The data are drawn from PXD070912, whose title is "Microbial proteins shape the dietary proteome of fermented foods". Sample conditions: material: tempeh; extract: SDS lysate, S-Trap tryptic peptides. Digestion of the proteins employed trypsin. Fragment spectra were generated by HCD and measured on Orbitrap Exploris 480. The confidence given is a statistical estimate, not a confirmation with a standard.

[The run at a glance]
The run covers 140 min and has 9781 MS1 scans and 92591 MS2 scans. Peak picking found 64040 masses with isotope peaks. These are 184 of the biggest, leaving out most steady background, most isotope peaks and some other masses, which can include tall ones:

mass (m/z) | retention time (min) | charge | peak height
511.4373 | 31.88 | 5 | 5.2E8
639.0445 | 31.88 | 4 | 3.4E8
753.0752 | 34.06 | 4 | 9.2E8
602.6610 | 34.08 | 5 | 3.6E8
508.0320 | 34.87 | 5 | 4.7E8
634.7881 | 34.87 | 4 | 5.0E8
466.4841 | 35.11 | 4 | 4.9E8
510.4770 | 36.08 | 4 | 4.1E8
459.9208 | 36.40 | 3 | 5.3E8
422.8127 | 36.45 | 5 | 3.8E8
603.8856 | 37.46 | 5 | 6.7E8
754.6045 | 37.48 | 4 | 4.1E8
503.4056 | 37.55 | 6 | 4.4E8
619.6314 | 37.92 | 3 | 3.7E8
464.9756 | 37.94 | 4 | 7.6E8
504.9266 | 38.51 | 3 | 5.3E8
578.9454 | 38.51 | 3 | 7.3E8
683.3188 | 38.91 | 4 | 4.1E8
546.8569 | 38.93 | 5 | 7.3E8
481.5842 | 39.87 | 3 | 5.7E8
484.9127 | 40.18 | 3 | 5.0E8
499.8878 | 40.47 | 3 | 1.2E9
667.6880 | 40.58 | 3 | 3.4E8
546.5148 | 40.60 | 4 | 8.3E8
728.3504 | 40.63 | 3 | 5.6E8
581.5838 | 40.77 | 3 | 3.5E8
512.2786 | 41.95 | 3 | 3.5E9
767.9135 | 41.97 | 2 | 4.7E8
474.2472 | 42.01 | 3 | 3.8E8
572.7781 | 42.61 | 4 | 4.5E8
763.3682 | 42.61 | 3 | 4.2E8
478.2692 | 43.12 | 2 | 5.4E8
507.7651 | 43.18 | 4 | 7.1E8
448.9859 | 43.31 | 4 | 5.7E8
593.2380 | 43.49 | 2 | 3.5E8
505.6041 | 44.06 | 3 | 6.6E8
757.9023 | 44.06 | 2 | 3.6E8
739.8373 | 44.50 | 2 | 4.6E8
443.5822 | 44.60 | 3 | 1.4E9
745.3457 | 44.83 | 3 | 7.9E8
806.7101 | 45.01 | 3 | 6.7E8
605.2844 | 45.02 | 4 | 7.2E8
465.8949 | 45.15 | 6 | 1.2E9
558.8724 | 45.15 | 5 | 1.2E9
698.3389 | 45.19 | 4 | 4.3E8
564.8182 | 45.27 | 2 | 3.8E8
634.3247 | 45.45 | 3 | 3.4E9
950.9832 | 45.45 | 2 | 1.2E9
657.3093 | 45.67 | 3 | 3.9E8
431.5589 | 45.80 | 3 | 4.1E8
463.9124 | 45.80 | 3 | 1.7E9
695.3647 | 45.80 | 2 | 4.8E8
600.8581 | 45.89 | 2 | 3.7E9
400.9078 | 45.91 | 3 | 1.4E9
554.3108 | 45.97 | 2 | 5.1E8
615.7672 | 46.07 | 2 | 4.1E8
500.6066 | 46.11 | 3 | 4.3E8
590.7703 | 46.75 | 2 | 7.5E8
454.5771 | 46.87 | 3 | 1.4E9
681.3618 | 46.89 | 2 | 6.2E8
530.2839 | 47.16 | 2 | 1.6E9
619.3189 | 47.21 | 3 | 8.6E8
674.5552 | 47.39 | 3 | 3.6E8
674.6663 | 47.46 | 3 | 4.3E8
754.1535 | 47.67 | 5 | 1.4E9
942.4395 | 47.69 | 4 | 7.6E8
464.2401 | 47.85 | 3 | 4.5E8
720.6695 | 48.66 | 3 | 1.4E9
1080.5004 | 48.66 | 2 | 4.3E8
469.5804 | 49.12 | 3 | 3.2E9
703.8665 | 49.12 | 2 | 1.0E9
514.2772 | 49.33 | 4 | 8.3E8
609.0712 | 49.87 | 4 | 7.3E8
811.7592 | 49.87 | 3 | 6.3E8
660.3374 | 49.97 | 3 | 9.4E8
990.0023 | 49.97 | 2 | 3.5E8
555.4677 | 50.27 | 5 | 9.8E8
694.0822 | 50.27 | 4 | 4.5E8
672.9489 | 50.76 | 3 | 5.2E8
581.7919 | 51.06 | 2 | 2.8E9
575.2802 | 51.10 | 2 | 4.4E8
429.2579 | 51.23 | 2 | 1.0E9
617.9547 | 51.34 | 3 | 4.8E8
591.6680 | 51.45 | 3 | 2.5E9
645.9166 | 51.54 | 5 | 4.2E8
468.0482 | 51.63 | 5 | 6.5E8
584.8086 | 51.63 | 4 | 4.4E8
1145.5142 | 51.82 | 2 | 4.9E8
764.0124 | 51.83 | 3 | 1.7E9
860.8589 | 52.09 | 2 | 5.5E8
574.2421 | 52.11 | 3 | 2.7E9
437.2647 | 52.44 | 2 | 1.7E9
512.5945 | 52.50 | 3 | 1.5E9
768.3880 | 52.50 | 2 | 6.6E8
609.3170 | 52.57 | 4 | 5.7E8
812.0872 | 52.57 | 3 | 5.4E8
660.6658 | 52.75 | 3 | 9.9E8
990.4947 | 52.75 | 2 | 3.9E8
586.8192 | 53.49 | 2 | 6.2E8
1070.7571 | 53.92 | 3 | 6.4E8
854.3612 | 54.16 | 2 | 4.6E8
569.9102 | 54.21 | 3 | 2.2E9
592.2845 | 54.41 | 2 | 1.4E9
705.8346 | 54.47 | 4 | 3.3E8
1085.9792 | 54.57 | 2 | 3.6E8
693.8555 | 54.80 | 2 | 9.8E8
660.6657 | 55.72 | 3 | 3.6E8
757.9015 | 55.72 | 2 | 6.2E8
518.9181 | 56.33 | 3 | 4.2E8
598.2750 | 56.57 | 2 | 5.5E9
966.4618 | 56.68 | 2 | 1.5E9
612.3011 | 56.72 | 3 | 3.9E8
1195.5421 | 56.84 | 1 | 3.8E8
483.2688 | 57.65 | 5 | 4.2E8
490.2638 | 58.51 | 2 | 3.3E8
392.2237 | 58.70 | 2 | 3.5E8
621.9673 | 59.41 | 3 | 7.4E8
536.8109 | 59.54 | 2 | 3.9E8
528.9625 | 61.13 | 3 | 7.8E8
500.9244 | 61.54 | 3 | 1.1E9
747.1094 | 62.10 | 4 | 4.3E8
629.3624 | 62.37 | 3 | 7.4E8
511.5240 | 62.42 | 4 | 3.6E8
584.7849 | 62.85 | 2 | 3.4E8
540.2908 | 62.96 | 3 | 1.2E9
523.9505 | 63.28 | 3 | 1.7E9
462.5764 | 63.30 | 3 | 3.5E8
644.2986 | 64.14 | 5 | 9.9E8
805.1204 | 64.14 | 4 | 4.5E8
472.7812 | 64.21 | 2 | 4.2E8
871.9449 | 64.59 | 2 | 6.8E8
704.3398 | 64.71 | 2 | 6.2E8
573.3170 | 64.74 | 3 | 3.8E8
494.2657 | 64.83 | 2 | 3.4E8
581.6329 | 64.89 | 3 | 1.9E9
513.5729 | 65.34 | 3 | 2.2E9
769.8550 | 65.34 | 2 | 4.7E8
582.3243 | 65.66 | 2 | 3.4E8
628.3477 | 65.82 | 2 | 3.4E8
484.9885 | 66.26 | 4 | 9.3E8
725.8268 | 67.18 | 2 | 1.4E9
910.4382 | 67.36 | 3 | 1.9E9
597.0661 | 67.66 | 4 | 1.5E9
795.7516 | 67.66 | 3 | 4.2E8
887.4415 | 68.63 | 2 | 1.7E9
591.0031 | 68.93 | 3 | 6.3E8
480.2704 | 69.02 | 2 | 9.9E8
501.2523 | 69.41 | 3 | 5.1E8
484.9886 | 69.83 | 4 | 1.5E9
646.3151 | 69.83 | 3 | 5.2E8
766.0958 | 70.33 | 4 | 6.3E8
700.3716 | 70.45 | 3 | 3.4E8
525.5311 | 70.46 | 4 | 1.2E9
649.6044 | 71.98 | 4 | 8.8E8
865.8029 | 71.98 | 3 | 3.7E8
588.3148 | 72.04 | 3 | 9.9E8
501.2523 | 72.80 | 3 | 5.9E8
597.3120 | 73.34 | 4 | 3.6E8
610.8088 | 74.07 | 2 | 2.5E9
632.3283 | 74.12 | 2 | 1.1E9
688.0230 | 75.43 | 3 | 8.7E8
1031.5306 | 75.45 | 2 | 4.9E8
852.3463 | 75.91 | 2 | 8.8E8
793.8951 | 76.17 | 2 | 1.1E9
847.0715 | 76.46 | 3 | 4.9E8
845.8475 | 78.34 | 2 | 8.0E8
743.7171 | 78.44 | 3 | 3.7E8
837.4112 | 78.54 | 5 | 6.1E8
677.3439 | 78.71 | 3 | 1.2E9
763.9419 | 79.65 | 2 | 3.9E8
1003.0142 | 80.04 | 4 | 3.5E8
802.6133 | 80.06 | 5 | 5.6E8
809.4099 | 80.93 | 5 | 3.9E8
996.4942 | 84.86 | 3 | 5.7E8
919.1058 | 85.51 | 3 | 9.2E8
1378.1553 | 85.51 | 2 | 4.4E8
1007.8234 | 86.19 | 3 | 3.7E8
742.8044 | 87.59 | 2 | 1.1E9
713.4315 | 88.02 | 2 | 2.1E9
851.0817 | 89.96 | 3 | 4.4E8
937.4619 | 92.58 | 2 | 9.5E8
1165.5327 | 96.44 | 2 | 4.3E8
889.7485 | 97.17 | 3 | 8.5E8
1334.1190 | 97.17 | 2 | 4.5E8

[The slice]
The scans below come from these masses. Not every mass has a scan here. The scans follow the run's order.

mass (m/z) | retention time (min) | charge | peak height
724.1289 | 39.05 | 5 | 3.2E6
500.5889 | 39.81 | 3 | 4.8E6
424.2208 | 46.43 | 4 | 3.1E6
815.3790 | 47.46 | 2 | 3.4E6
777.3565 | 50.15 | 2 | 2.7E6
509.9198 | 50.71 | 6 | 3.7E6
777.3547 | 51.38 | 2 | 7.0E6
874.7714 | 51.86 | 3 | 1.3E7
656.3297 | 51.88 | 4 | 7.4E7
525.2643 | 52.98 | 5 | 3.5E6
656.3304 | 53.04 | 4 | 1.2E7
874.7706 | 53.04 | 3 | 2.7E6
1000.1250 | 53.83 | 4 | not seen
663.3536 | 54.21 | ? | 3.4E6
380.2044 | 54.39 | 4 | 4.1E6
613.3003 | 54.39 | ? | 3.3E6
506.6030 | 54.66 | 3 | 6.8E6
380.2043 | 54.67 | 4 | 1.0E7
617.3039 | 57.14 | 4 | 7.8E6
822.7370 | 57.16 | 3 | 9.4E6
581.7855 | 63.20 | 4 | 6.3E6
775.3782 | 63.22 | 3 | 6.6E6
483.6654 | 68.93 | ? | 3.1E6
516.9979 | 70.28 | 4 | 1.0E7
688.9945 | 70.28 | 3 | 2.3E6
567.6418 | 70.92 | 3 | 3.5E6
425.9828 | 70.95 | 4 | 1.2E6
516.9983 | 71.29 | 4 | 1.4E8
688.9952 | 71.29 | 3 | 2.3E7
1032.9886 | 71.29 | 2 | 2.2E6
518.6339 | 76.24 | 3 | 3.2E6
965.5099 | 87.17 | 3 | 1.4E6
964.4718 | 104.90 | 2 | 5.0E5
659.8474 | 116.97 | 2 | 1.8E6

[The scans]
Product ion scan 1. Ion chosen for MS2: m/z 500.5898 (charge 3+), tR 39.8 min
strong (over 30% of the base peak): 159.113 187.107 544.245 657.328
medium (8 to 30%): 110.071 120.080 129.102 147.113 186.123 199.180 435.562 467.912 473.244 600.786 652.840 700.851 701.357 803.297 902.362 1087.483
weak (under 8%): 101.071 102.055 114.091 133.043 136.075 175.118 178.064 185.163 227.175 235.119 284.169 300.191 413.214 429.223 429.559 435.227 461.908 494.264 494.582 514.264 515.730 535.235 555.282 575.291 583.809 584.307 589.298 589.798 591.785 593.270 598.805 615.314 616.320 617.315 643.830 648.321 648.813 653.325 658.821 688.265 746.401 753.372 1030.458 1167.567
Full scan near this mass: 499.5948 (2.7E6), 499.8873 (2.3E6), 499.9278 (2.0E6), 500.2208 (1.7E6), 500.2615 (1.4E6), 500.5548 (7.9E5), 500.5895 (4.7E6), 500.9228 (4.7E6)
Assignment: SVLIGKVDC[Carbamidomethyl]DEHK
P(correct): 99%
Assigned peaks:
ion	m/z
y1	147.113
y2	284.169
y3	413.214
y5	688.265
y6	803.297
y7	902.362
y8	1030.458
y8²⁺	515.730
y9	1087.483
y9²⁺	544.245
y10²⁺	600.786
y11²⁺	657.328
b2	187.107
b3	300.191
y1-H2O	129.102
y9-H2O²⁺	535.235
y10-H2O²⁺	591.785
y11-H2O²⁺	648.321
y11-NH3²⁺	648.813
a2	159.113
precursor-H2O³⁺	494.582
internal GK	186.123
internal LI-CO	199.180
internal LI	227.175
imm. E	102.055
imm. H	110.071
imm. C(cam)	133.043

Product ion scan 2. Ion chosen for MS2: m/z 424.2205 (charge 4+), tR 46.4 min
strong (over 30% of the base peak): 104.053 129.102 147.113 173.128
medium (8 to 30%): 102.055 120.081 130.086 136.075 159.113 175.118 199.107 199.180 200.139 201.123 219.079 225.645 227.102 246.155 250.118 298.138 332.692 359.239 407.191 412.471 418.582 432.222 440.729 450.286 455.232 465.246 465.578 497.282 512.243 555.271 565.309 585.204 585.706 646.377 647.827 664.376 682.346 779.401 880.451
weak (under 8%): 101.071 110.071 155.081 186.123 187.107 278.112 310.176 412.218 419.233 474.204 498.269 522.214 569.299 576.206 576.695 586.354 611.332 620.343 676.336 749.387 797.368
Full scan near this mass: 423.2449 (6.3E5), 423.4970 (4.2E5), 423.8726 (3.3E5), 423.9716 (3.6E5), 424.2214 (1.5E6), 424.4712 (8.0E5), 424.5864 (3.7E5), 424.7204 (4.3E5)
Assignment: MAKPEASVTDVDFKR
P(correct): 99%
Assigned peaks:
ion	m/z
y1	175.118
y3	450.286
y3²⁺	225.645
y4	565.309
y5	664.376
y5²⁺	332.692
y6	779.401
y7	880.451
y7²⁺	440.729
y10²⁺	569.299
y12²⁺	682.346
y12³⁺	455.232
internal PEA	298.138
imm. E	102.055
imm. M	104.053
imm. F	120.081

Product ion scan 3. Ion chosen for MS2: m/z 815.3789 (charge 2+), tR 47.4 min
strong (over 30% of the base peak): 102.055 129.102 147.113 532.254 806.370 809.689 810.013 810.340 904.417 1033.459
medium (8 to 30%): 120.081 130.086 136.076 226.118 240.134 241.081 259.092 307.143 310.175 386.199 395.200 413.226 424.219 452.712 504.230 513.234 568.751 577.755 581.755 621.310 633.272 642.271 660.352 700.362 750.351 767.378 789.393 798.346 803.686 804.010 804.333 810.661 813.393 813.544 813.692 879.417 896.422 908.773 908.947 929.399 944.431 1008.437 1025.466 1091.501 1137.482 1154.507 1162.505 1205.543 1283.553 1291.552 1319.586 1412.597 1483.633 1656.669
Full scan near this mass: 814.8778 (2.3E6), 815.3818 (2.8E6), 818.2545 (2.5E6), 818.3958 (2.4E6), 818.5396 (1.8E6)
Assignment: IERVSDDEFNNYK via the M+1 peak
P(correct): 50%
Other contenders: LERVSDDEFNNYK via the M+1 peak 50%
Leucine and isoleucine cannot be told apart here.
Assigned peaks (best match):
ion	m/z
y1	147.113
y2	310.175
y3	424.219
y7	929.399
b6	700.362
b8	944.431
b9	1091.501
b10	1205.543
b11	1319.586
y1-H2O	129.102
y1-NH3	130.086
precursor-NH3²⁺	806.370
imm. E	102.055
imm. F	120.081
imm. Y	136.076

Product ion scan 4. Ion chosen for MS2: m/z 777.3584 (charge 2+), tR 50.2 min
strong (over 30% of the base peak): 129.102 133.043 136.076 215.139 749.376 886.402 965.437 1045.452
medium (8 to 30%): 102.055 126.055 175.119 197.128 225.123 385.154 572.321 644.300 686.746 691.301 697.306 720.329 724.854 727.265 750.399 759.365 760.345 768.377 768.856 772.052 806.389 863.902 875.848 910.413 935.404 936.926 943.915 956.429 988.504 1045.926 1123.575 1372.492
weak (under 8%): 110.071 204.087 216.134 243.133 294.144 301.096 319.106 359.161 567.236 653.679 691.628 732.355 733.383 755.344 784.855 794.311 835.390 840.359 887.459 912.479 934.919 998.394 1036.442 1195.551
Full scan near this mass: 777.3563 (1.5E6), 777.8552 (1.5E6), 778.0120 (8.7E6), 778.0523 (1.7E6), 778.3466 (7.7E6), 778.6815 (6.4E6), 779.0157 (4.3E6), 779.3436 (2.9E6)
Assignment: SRN[Deamidated]GIDETIC[Carbamidomethyl]TMR
P(correct): 45%
Other contenders: anything else 55%
Assigned peaks:
ion	m/z
y1	175.119
y4	567.236
y7	910.413
y10	1195.551
b6	644.300
imm. E	102.055
imm. C(cam)	133.043

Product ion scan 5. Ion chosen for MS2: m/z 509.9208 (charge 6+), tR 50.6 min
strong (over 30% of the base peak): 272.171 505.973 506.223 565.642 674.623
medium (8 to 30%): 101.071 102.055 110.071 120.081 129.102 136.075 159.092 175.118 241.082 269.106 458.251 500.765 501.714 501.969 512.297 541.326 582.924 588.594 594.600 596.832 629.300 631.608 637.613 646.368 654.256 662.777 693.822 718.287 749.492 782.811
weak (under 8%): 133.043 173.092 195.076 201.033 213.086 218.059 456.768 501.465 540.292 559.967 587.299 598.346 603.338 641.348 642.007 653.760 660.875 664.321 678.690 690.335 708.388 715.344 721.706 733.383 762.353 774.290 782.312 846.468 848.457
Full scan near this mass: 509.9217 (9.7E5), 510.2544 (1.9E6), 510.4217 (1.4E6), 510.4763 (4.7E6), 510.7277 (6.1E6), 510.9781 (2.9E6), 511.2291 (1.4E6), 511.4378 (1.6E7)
Assignment: GC[Carbamidomethyl]ETRN[Deamidated]GVEENIC[Carbamidomethyl]TLKLHENIARPSR
P(correct): 55%
Other contenders: GC[Carbamidomethyl]ETRNGVEEN[Deamidated]IC[Carbamidomethyl]TLKLHENIARPSR 20%; GC[Carbamidomethyl]ETRNGVEENIC[Carbamidomethyl]TLKLHENIARPSR via the M+1 peak 10%
Deamidation and a 13C precursor both add about 1 Da.
Assigned peaks (best match):
ion	m/z
y1	175.118
y9²⁺	540.292
y10²⁺	596.832
y11²⁺	660.875
y13³⁺	512.297
y14³⁺	565.642
y15³⁺	603.338
y16³⁺	641.348
b2	218.059
imm. E	102.055
imm. H	110.071
imm. C(cam)	133.043

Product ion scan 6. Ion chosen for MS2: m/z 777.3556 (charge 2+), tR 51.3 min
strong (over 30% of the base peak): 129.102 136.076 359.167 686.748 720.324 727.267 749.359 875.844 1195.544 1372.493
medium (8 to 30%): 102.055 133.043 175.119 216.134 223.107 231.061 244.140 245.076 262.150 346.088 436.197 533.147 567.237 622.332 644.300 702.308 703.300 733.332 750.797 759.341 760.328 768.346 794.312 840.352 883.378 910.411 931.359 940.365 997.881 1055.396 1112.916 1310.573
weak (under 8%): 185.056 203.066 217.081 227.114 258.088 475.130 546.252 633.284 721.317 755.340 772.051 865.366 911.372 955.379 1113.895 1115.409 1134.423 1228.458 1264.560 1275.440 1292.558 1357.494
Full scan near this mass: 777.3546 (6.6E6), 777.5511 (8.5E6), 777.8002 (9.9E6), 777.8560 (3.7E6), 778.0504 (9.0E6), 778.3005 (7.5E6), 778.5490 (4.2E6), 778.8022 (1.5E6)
Assignment: SRN[Deamidated]GIDETIC[Carbamidomethyl]TMR
P(correct): 70%
Other contenders: anything else 30%
Assigned peaks:
ion	m/z
y1	175.119
y4	567.237
y7	910.411
y10	1195.544
y11	1310.573
b2	244.140
b3	359.167
b6	644.300
y11-H2O	1292.558
b2-NH3	227.114
precursor-H2O²⁺	768.346
imm. E	102.055
imm. C(cam)	133.043

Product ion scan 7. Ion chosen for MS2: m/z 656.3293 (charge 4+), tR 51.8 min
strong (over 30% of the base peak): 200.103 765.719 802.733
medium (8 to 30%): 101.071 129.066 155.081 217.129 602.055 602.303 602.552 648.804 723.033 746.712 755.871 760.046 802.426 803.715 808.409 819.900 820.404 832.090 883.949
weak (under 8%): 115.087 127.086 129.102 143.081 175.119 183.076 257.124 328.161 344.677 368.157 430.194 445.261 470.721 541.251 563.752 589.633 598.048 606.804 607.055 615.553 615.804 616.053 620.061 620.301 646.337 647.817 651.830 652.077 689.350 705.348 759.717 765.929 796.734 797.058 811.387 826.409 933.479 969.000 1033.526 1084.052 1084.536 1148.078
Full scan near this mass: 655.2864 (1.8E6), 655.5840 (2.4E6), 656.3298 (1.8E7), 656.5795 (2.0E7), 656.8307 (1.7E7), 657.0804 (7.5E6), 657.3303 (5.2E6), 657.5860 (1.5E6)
Assignment: GAAQGATEAVKQTLGLGEHDQDNRR
P(correct): 99%
Assigned peaks:
ion	m/z
y1	175.119
y3	445.261
y5²⁺	344.677
y7²⁺	470.721
y9²⁺	563.752
y10²⁺	620.301
y11²⁺	648.804
y12²⁺	705.348
y13²⁺	755.871
y14²⁺	819.900
y15²⁺	883.949
y15³⁺	589.633
y16²⁺	933.479
y17²⁺	969.000
y17³⁺	646.337
y18²⁺	1033.526
y18³⁺	689.350
y19²⁺	1084.052
y19³⁺	723.033
y20³⁺	746.712
y21²⁺	1148.078
y21³⁺	765.719
y22³⁺	808.409
y23³⁺	832.090
b2	129.066
b3	200.103
b4	328.161
y14-NH3²⁺	811.387
b5-NH3	368.157
a2	101.071
precursor-H2O⁴⁺	651.830
precursor-NH3⁴⁺	652.077
internal AA-CO	115.087
internal AA	143.081
internal AQG	257.124
y14²⁺ 13C	820.404

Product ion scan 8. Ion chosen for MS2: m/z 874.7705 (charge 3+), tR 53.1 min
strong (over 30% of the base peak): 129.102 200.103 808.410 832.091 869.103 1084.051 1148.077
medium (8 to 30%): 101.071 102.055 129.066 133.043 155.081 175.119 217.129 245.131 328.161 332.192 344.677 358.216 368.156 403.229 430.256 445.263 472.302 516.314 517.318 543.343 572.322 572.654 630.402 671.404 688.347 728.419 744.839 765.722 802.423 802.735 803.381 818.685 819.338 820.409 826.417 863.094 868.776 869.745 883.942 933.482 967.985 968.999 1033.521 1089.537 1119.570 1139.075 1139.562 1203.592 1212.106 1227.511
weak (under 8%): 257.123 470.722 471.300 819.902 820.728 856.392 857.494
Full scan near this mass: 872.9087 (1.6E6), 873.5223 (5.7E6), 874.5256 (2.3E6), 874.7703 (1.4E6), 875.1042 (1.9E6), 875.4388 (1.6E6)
Same neutral mass as scan 7, in a different charge state. Shared peaks include scan 7's y14²⁺, y15²⁺, y16²⁺, y17²⁺, y18²⁺, y19²⁺, y21²⁺ and y22³⁺.
Assignment: GAAQGATEAVKQTLGLGEHDQDNRR
P(correct): 99%
Assigned peaks:
ion	m/z
y1	175.119
y3	445.263
y5	688.347
y5²⁺	344.677
y6	803.381
y7²⁺	470.722
y14²⁺	819.902
y15²⁺	883.942
y16²⁺	933.482
y17²⁺	968.999
y18²⁺	1033.521
y19²⁺	1084.051
y20²⁺	1119.570
y21²⁺	1148.077
y22²⁺	1212.106
y22³⁺	808.410
b2	129.066
b3	200.103
b4	328.161
b20²⁺	967.985
b22²⁺	1089.537
y21-H2O²⁺	1139.075
y21-NH3²⁺	1139.562
y22-NH3²⁺	1203.592
b5-NH3	368.156
a2	101.071
precursor-H2O³⁺	868.776
precursor-NH3³⁺	869.103
internal AQG	257.123
imm. E	102.055
y14²⁺ 13C	820.409

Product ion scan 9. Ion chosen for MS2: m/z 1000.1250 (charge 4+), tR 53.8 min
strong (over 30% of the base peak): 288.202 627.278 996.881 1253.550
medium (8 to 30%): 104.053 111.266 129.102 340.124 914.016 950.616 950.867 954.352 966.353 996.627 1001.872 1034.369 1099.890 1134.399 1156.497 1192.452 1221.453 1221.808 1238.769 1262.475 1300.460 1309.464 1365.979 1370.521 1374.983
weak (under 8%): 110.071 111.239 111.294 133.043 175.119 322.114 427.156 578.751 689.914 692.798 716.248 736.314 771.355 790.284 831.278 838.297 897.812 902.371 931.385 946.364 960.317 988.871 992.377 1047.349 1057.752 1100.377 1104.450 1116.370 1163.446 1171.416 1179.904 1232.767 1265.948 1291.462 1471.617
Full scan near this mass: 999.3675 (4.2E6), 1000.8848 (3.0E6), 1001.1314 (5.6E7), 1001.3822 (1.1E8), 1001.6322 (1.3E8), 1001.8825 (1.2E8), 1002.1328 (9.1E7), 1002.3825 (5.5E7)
Assignment: SDNSSSDDESSKPC[Carbamidomethyl]C[Carbamidomethyl]DLC[Carbamidomethyl]M[Oxidation]C[Carbamidomethyl]TASMPPQC[Carbamidomethyl]HC[Carbamidomethyl]ADIR via the M+3 peak
P(correct): 45%
Other contenders: SDN[Deamidated]SSSDDESSKPC[Carbamidomethyl]C[Carbamidomethyl]DLC[Carbamidomethyl]M[Oxidation]C[Carbamidomethyl]TASMPPQC[Carbamidomethyl]HC[Carbamidomethyl]ADIR via the M+2 peak 30%; SDNSSSDDESSKP[Oxidation]C[Carbamidomethyl]C[Carbamidomethyl]DLC[Carbamidomethyl]MC[Carbamidomethyl]TASMPPQC[Carbamidomethyl]HC[Carbamidomethyl]ADIR via the M+3 peak 15%
Assigned peaks (best match):
ion	m/z
y1	175.119
y2	288.202
y6	771.355
y7	931.385
y9	1156.497
y9²⁺	578.751
y10	1253.550
y10²⁺	627.278
y11²⁺	692.798
y12	1471.617
y12²⁺	736.314
y15²⁺	902.371
b12-H2O	1221.453
imm. M	104.053
imm. H	110.071
imm. C(cam)	133.043

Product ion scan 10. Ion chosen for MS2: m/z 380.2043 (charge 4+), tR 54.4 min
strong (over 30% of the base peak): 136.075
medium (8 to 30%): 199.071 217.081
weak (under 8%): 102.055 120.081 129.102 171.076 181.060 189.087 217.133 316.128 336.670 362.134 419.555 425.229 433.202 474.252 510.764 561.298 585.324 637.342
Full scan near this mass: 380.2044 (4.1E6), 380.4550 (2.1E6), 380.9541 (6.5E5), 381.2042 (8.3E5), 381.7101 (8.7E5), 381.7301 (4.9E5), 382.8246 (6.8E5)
Assignment: PFPRPPHQKEER
P(correct): 90%
Assigned peaks:
ion	m/z
y3	433.202
y4	561.298
y8²⁺	510.764
y10²⁺	637.342
y10³⁺	425.229
y11³⁺	474.252
y5-NH3²⁺	336.670
a2	217.133
imm. E	102.055
imm. F	120.081

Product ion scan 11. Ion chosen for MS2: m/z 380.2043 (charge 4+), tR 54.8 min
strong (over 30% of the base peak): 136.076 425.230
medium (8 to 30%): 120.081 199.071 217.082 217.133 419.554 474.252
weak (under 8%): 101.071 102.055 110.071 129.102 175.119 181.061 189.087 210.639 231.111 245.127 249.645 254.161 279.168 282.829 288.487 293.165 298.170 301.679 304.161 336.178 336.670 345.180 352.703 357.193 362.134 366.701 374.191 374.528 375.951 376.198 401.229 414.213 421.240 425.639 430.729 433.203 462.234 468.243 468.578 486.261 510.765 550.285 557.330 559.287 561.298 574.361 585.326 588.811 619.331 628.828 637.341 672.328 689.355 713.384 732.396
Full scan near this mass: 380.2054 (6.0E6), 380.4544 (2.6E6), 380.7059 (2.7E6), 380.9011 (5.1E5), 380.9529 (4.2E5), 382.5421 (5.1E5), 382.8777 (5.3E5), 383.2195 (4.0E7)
Same precursor as scan 10 and at about the same time. The peaks in common include that scan's y3, y4, y8²⁺, y10²⁺, y10³⁺ and y11³⁺.
Assignment: PFPRPPHQKEER
P(correct): 99%
Assigned peaks:
ion	m/z
y1	175.119
y2	304.161
y3	433.203
y4	561.298
y5	689.355
y5²⁺	345.180
y7²⁺	462.234
y8²⁺	510.765
y9²⁺	588.811
y10²⁺	637.341
y10³⁺	425.230
y11³⁺	474.252
b2	245.127
b4²⁺	249.645
b5²⁺	298.170
y5-NH3	672.328
y5-H2O²⁺	336.178
y5-NH3²⁺	336.670
y10-NH3²⁺	628.828
a2	217.133
precursor-NH3⁴⁺	375.951
internal PR	254.161
internal FPR	401.229
internal PRPPH	585.326
internal PRPPHQ	713.384
imm. Q	101.071
imm. E	102.055
imm. H	110.071
imm. F	120.081
precursor-NH3⁴⁺ 13C	376.198

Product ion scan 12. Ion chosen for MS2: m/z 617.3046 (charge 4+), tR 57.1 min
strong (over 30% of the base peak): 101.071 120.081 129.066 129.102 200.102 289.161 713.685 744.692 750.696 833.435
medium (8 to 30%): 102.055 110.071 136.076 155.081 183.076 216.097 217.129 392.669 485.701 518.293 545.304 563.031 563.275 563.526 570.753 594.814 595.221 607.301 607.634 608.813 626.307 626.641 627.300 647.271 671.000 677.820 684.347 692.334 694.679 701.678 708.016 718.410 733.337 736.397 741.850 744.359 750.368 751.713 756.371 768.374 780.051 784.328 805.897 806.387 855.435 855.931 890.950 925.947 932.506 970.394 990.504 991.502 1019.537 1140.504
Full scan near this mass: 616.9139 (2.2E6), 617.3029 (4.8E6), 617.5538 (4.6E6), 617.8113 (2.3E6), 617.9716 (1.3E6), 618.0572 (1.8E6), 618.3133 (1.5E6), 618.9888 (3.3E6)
Against scan 7, this peptide measures about 156.10 Da lighter. The peaks in common include that scan's b2 and b3. Shifted by that mass, divided by the ion's charge: that scan's y3 to 289.161 (y2 here), y7²⁺ to 392.669 (y6²⁺ here), y9²⁺ to 485.701 (y8²⁺ here), y11²⁺ to 570.753 (y10²⁺ here), y12²⁺ to 627.300 (y11²⁺ here).
Assignment: GAAQGATEAVKQTLGLGEHDQDNR
P(correct): 99%
Assigned peaks:
ion	m/z
y2	289.161
y5	647.271
y6	784.328
y6²⁺	392.669
y8	970.394
y8²⁺	485.701
y10	1140.504
y10²⁺	570.753
y11²⁺	627.300
y12²⁺	677.820
y13²⁺	741.850
y14²⁺	805.897
y15²⁺	855.435
y16²⁺	890.950
y18³⁺	671.000
y19³⁺	694.679
y20³⁺	713.685
y21³⁺	756.371
y22³⁺	780.051
b2	129.066
b3	200.102
y13-NH3²⁺	733.337
b18-NH3²⁺	833.435
a2	101.071
imm. E	102.055
imm. H	110.071
y15²⁺ 13C	855.931

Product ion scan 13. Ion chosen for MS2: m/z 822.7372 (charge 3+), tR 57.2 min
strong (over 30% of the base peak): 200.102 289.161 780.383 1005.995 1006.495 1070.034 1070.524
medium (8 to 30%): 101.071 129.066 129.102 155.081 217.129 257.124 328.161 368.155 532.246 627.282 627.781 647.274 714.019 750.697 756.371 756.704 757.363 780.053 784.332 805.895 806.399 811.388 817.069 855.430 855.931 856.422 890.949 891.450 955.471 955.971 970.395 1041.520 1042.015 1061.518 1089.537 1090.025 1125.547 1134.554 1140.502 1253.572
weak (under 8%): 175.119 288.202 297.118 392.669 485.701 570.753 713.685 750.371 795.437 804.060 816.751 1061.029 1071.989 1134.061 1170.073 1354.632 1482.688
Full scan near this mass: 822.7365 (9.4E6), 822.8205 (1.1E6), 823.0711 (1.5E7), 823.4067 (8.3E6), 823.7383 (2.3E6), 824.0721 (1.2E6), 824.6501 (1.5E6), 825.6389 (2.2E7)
The same neutral mass as scan 12, in a different charge state and at about the same time. Shared peaks include that scan's y8²⁺, y10, y10²⁺, y14²⁺, y15²⁺, y16²⁺, y21³⁺ and y22³⁺.
Assignment: GAAQGATEAVKQTLGLGEHDQDNR
P(correct): 99%
Assigned peaks:
ion	m/z
y1	175.119
y2	289.161
y4	532.246
y5	647.274
y6	784.332
y6²⁺	392.669
y8	970.395
y8²⁺	485.701
y10	1140.502
y10²⁺	570.753
y12	1354.632
y13	1482.688
y14²⁺	805.895
y15²⁺	855.430
y16²⁺	890.949
y17²⁺	955.471
y18²⁺	1005.995
y19²⁺	1041.520
y21²⁺	1134.061
y21³⁺	756.371
y22³⁺	780.053
b2	129.066
b3	200.102
b4	328.161
b10	856.422
y20-NH3²⁺	1061.518
y21-NH3²⁺	1125.547
b5-NH3	368.155
a2	101.071
internal AQG	257.124
y21³⁺ 13C	756.704
y22³⁺ 13C	780.383
y14²⁺ 13C	806.399
y15²⁺ 13C	855.931
y16²⁺ 13C	891.450
y17²⁺ 13C	955.971
y18²⁺ 13C	1006.495
y19²⁺ 13C	1042.015
y21²⁺ 13C	1134.554

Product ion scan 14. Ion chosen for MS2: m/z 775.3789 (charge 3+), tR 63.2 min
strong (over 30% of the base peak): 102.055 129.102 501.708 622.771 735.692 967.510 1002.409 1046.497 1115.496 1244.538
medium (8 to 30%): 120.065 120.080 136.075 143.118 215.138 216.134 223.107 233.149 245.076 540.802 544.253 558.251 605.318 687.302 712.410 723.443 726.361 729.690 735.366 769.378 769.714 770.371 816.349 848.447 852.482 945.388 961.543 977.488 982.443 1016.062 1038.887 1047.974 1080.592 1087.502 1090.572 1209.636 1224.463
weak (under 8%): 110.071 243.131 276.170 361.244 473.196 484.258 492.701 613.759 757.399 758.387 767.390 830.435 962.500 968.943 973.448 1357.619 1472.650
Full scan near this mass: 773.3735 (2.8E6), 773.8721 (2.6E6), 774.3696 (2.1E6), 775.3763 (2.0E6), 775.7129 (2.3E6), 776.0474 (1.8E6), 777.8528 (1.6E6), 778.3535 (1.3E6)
Assignment: SGGERAEEEGIEIDESKFKIT
P(correct): 99%
Assigned peaks:
ion	m/z
y1	120.065
y2	233.149
y3	361.244
y6	723.443
y7	852.482
y8	967.510
y8²⁺	484.258
y9	1080.592
y9²⁺	540.802
y10	1209.636
y10²⁺	605.318
b7	687.302
b8	816.349
b9	945.388
b9²⁺	473.196
b10	1002.409
b10²⁺	501.708
b11	1115.496
b11²⁺	558.251
b12	1244.538
b12²⁺	622.771
b13	1357.619
b14	1472.650
b18²⁺	982.443
b19²⁺	1046.497
y1-H2O	102.055
y2-H2O	215.138
b10-H2O²⁺	492.701
b18-H2O²⁺	973.448
a11	1087.502
precursor-H2O³⁺	769.378
internal SK	216.134
internal IE	243.131
internal DE	245.076
internal KF	276.170
imm. F	120.080
precursor-H2O³⁺ 13C	769.714

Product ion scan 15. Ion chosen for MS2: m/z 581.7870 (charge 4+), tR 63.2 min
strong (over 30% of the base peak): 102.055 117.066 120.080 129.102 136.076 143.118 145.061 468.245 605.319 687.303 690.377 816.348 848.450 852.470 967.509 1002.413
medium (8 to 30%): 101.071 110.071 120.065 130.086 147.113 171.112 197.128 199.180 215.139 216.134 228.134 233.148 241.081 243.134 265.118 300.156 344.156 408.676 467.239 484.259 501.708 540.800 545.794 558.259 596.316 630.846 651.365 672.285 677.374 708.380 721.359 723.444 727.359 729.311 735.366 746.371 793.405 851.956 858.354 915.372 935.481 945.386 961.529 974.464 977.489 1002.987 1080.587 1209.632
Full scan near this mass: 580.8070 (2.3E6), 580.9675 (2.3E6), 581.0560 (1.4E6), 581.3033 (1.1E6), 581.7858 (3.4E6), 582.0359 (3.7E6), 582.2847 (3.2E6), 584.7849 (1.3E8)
Same neutral mass as scan 14, in a different charge state and at about the same time. Shared peaks include that scan's y6, y7, y8, y8²⁺, y9, y9²⁺, y10 and y10²⁺.
Assignment: SGGERAEEEGIEIDESKFKIT
P(correct): 99%
Assigned peaks:
ion	m/z
y1	120.065
y2	233.148
y6	723.444
y7	852.470
y8	967.509
y8²⁺	484.259
y9	1080.587
y9²⁺	540.800
y10	1209.632
y10²⁺	605.319
y12²⁺	690.377
y19³⁺	727.359
y20³⁺	746.371
b2	145.061
b6	558.259
b7	687.303
b7²⁺	344.156
b8	816.348
b8²⁺	408.676
b9	945.386
b10	1002.413
b10²⁺	501.708
y1-H2O	102.055
y2-H2O	215.139
y10-H2O²⁺	596.316
a2	117.066
internal GI-CO	143.118
internal GI	171.112
internal SK	216.134
internal IE	243.134
internal EGI	300.156
imm. F	120.080

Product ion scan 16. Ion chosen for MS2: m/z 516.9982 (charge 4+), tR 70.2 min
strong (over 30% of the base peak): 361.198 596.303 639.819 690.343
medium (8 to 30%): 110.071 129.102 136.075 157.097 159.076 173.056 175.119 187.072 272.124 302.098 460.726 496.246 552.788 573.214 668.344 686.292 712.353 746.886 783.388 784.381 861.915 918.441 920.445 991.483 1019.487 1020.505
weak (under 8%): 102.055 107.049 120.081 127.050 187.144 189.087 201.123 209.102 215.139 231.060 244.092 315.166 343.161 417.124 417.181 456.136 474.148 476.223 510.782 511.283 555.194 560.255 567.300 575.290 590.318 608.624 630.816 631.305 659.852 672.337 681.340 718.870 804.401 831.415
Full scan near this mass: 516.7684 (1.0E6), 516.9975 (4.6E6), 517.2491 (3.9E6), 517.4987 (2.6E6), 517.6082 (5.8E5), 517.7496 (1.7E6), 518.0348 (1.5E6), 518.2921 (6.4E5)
Assignment: VGDADDITSSLAHAHVDWR
P(correct): 99%
Assigned peaks:
ion	m/z
y1	175.119
y2	361.198
y3	476.223
y4	575.290
y5	712.353
y6	783.388
y7	920.445
y7²⁺	460.726
y8	991.483
y8²⁺	496.246
y9²⁺	552.788
y10²⁺	596.303
y11²⁺	639.819
y12²⁺	690.343
y13²⁺	746.886
y14²⁺	804.401
y15²⁺	861.915
b2	157.097
b3	272.124
b4	343.161
b6	573.214
b7	686.292
y11-H2O²⁺	630.816
y11-NH3²⁺	631.305
y12-H2O²⁺	681.340
a2	129.102
a4	315.166
internal DA-CO	159.076
internal GD	173.056
internal DA	187.072
internal IT-CO	187.144
internal TS	189.087
internal SL	201.123
internal AH	209.102
internal IT	215.139
internal DD	231.060
internal GDA	244.092
internal DAD	302.098
internal DADD	417.124
imm. H	110.071

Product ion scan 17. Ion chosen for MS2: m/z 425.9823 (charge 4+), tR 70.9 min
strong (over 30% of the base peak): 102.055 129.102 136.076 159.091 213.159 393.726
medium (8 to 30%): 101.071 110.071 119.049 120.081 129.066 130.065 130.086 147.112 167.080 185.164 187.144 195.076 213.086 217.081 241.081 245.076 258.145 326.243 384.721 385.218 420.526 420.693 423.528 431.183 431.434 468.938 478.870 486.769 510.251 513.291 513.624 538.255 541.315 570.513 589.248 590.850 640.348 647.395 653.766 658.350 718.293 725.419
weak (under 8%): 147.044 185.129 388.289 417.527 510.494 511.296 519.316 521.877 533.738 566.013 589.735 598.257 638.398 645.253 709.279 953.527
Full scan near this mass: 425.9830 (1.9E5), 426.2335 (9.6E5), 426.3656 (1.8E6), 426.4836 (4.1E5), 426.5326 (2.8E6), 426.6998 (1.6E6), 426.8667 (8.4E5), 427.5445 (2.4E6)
Assignment: YDEIVKEVSSYLKK
P(correct): 99%
Assigned peaks:
ion	m/z
y1	147.112
y3	388.289
y6	725.419
y8	953.527
y9²⁺	541.315
y10²⁺	590.850
y11²⁺	647.395
y13³⁺	513.291
y13⁴⁺	385.218
y1-H2O	129.102
y1-NH3	130.086
imm. E	102.055
imm. Y	136.076
y13³⁺ 13C	513.624

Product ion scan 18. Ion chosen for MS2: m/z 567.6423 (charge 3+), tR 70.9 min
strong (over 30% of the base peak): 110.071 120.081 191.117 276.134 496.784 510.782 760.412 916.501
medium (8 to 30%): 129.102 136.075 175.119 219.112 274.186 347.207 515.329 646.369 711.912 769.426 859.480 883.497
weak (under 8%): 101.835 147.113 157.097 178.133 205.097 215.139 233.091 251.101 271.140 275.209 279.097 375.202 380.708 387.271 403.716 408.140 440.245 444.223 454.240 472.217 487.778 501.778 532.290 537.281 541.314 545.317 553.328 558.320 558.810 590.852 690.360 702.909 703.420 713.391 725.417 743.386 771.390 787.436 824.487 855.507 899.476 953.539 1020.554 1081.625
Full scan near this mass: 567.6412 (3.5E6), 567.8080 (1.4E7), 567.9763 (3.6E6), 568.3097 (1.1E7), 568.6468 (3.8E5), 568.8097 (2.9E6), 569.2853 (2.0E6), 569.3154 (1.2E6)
Same neutral mass as scan 17, in a different charge state and at about the same time. Recurring here: scan 17's y1, y6, y8, y9²⁺ and y10²⁺.
Assignment: YDEIVKEVSSYLKK
P(correct): 99%
Assigned peaks:
ion	m/z
y1	147.113
y2	275.209
y6	725.417
y7	824.487
y8	953.539
y9	1081.625
y9²⁺	541.314
y10²⁺	590.852
y12²⁺	711.912
y13²⁺	769.426
b2	279.097
b3	408.140
y1-H2O	129.102
y12-H2O²⁺	702.909
y13-H2O²⁺	760.412
a2	251.101
imm. Y	136.075

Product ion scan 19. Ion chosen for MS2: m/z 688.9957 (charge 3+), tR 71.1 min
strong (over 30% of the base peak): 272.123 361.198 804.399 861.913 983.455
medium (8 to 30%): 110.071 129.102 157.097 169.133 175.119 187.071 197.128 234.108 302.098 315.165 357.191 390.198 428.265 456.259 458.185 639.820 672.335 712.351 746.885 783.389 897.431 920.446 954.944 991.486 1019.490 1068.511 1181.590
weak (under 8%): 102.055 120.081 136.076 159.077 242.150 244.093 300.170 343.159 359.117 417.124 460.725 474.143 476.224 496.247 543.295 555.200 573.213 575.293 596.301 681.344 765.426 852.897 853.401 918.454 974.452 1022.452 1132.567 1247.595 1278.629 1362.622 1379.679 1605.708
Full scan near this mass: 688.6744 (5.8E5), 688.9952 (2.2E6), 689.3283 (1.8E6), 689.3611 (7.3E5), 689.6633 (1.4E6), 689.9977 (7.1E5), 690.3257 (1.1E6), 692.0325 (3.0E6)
Same neutral mass as scan 16, at another charge. Recurring here: that scan's y7²⁺, y8, y8²⁺, y10²⁺, y11²⁺, y13²⁺, y14²⁺ and y15²⁺.
Assignment: VGDADDITSSLAHAHVDWR
P(correct): 99%
Assigned peaks:
ion	m/z
y1	175.119
y2	361.198
y3	476.224
y4	575.293
y5	712.351
y6	783.389
y7	920.446
y7²⁺	460.725
y8	991.486
y8²⁺	496.247
y10²⁺	596.301
y11	1278.629
y11²⁺	639.820
y12	1379.679
y13²⁺	746.885
y14²⁺	804.399
y15²⁺	861.913
y16²⁺	897.431
y17²⁺	954.944
y18²⁺	983.455
b2	157.097
b3	272.123
b4	343.159
b5	458.185
b6	573.213
b17²⁺	852.897
y8-NH3	974.452
y12-H2O²⁺	681.344
y15-NH3²⁺	853.401
b6-H2O	555.200
a2	129.102
a4	315.165
internal DA-CO	159.077
internal DA	187.071
internal GDA	244.093
internal DAD	302.098
internal GDAD	359.117
internal DADD	417.124
imm. H	110.071

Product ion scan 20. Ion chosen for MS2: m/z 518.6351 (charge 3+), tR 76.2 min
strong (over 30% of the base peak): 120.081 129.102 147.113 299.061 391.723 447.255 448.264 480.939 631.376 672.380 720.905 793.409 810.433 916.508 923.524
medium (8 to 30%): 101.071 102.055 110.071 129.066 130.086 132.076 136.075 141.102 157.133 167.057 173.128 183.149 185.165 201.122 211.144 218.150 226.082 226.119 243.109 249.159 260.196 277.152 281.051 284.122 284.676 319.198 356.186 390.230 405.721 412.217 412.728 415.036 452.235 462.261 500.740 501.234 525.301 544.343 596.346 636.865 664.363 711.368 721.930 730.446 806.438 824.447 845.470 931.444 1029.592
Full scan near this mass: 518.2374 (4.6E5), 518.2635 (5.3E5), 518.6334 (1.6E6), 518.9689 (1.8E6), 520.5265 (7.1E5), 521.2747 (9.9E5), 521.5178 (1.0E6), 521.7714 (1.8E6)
Assignment: LDQ[Ammonia-loss]DKVKLLAGATAK
P(correct): 65%
Other contenders: anything else 35%
Assigned peaks:
ion	m/z
y1	147.113
y2	218.150
y3	319.198
y4	390.230
y5	447.255
y7	631.376
y14²⁺	720.905
y14³⁺	480.939
b7	810.433
b7²⁺	405.721
b8	923.524
b8²⁺	462.261
y1-H2O	129.102
y1-NH3	130.086
b7-NH3	793.409
a2	201.122

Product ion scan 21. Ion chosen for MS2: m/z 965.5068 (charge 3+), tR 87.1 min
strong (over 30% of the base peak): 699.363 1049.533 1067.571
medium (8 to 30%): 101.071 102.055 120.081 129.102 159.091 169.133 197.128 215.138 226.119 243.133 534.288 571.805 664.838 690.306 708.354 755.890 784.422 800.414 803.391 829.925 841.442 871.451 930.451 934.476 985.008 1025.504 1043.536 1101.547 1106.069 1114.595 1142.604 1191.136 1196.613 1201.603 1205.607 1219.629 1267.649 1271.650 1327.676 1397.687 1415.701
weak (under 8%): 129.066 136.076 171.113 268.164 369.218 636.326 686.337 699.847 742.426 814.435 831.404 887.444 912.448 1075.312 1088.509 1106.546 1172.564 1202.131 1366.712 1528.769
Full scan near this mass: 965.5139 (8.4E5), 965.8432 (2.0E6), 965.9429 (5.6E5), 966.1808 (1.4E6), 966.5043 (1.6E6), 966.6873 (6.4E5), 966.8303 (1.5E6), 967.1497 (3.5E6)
Assignment: ISGVSGEGSGVIVEGSLVAEPVATPPAADTK
P(correct): 90%
Assigned peaks:
ion	m/z
y7	699.363
y8	800.414
y9	871.451
y11	1067.571
y11²⁺	534.288
y12	1196.613
y13	1267.649
y14	1366.712
b11	930.451
b12	1043.536
b13	1142.604
b14	1271.650
b16	1415.701
b17	1528.769
y1-H2O	129.102
b11-H2O	912.448
b16-H2O	1397.687
internal PV-CO	169.133
internal VA	171.113
internal PV	197.128
internal PVA	268.164
imm. E	102.055

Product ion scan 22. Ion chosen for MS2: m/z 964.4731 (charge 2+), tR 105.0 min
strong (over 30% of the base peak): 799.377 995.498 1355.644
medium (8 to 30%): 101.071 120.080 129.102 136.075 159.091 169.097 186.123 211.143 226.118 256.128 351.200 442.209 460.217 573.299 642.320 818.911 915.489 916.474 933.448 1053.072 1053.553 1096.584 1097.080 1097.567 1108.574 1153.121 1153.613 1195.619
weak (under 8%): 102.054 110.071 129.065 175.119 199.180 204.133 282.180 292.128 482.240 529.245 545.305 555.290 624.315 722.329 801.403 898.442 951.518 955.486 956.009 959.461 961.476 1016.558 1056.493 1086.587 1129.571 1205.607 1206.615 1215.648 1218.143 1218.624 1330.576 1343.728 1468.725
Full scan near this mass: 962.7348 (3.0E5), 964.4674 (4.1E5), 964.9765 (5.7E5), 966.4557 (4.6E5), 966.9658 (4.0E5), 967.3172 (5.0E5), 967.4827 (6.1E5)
Assignment: GFSPAIC[Carbamidomethyl]SLPVPGYMFGK
P(correct): 99%
Assigned peaks:
ion	m/z
y2	204.133
y3	351.200
y4	482.240
y7	799.377
y8	898.442
y9	995.498
y10	1108.574
y11	1195.619
y12	1355.644
y13	1468.725
y15²⁺	818.911
b3	292.128
b5	460.217
b6	573.299
b9	933.448
b11	1129.571
y1-H2O	129.102
y2-H2O	186.123
b5-H2O	442.209
b6-H2O	555.290
a6	545.305
internal PA	169.097
internal LP	211.143
internal SPA	256.128
internal PAI	282.180
internal PAIC[Carbamidomethyl]S	529.245
imm. F	120.080
imm. Y	136.075

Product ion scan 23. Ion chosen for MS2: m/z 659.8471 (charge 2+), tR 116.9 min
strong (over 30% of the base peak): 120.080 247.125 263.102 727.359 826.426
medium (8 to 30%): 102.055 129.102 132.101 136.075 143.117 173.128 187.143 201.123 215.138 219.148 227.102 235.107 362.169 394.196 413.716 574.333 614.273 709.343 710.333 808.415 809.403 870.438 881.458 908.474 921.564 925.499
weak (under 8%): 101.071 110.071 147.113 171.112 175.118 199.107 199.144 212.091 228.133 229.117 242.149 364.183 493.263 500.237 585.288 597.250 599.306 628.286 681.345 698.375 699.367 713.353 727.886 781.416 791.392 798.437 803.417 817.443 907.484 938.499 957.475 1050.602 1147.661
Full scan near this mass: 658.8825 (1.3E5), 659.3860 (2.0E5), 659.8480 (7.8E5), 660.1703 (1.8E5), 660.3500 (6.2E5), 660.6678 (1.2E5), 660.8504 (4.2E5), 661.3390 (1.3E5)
Assignment: QLEENLVVFDL
P(correct): 99%
Assigned peaks:
ion	m/z
y1	132.101
y2	247.125
y3	394.196
y4	493.263
b2	242.149
b4	500.237
b5	614.273
b6	727.359
b7	826.426
b8	925.499
y2-H2O	229.117
b5-NH3	597.250
b6-H2O	709.343
b6-NH3	710.333
b7-H2O	808.415
b7-NH3	809.403
b8-H2O	907.484
b8-NH3	908.474
a1	101.071
a6	699.367
a7	798.437
internal VV	199.144
internal NL	228.133
internal FD-CO	235.107
internal FD	263.102
internal VFD	362.169
imm. E	102.055
imm. F	120.080

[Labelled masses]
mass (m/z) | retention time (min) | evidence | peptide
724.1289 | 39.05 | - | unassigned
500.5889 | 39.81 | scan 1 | SVLIGKVDC[Carbamidomethyl]DEHK
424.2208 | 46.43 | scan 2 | MAKPEASVTDVDFKR
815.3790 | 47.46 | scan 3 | IERVSDDEFNNYK via the M+1 peak (I or L uncertain)
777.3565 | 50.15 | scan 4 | SRN[Deamidated]GIDETIC[Carbamidomethyl]TMR (only a guess)
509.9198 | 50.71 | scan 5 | GC[Carbamidomethyl]ETRN[Deamidated]GVEENIC[Carbamidomethyl]TLKLHENIARPSR (uncertain)
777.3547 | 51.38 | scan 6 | SRN[Deamidated]GIDETIC[Carbamidomethyl]TMR (uncertain)
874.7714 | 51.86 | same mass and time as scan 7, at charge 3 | GAAQGATEAVKQTLGLGEHDQDNRR
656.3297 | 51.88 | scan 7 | GAAQGATEAVKQTLGLGEHDQDNRR
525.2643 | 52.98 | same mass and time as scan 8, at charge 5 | GAAQGATEAVKQTLGLGEHDQDNRR
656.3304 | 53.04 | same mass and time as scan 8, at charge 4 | GAAQGATEAVKQTLGLGEHDQDNRR
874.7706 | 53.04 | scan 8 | GAAQGATEAVKQTLGLGEHDQDNRR
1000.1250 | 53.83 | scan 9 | SDNSSSDDESSKPC[Carbamidomethyl]C[Carbamidomethyl]DLC[Carbamidomethyl]M[Oxidation]C[Carbamidomethyl]TASMPPQC[Carbamidomethyl]HC[Carbamidomethyl]ADIR via the M+3 peak (modification uncertain)
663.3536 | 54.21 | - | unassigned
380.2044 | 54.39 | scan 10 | PFPRPPHQKEER
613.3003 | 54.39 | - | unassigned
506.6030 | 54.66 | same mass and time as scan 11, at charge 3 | PFPRPPHQKEER
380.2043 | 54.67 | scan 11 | PFPRPPHQKEER
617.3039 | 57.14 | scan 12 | GAAQGATEAVKQTLGLGEHDQDNR
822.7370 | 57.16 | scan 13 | GAAQGATEAVKQTLGLGEHDQDNR
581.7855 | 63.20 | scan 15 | SGGERAEEEGIEIDESKFKIT
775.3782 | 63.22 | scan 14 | SGGERAEEEGIEIDESKFKIT
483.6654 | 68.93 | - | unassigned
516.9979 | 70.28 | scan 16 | VGDADDITSSLAHAHVDWR
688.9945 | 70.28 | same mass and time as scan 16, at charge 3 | VGDADDITSSLAHAHVDWR
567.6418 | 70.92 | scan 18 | YDEIVKEVSSYLKK
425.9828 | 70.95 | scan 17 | YDEIVKEVSSYLKK
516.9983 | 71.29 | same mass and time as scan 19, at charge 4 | VGDADDITSSLAHAHVDWR
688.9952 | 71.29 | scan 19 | VGDADDITSSLAHAHVDWR
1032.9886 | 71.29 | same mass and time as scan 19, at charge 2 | VGDADDITSSLAHAHVDWR
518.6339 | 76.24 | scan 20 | LDQ[Ammonia-loss]DKVKLLAGATAK (uncertain)
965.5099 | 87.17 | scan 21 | ISGVSGEGSGVIVEGSLVAEPVATPPAADTK
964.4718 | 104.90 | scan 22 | GFSPAIC[Carbamidomethyl]SLPVPGYMFGK
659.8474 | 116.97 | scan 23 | QLEENLVVFDL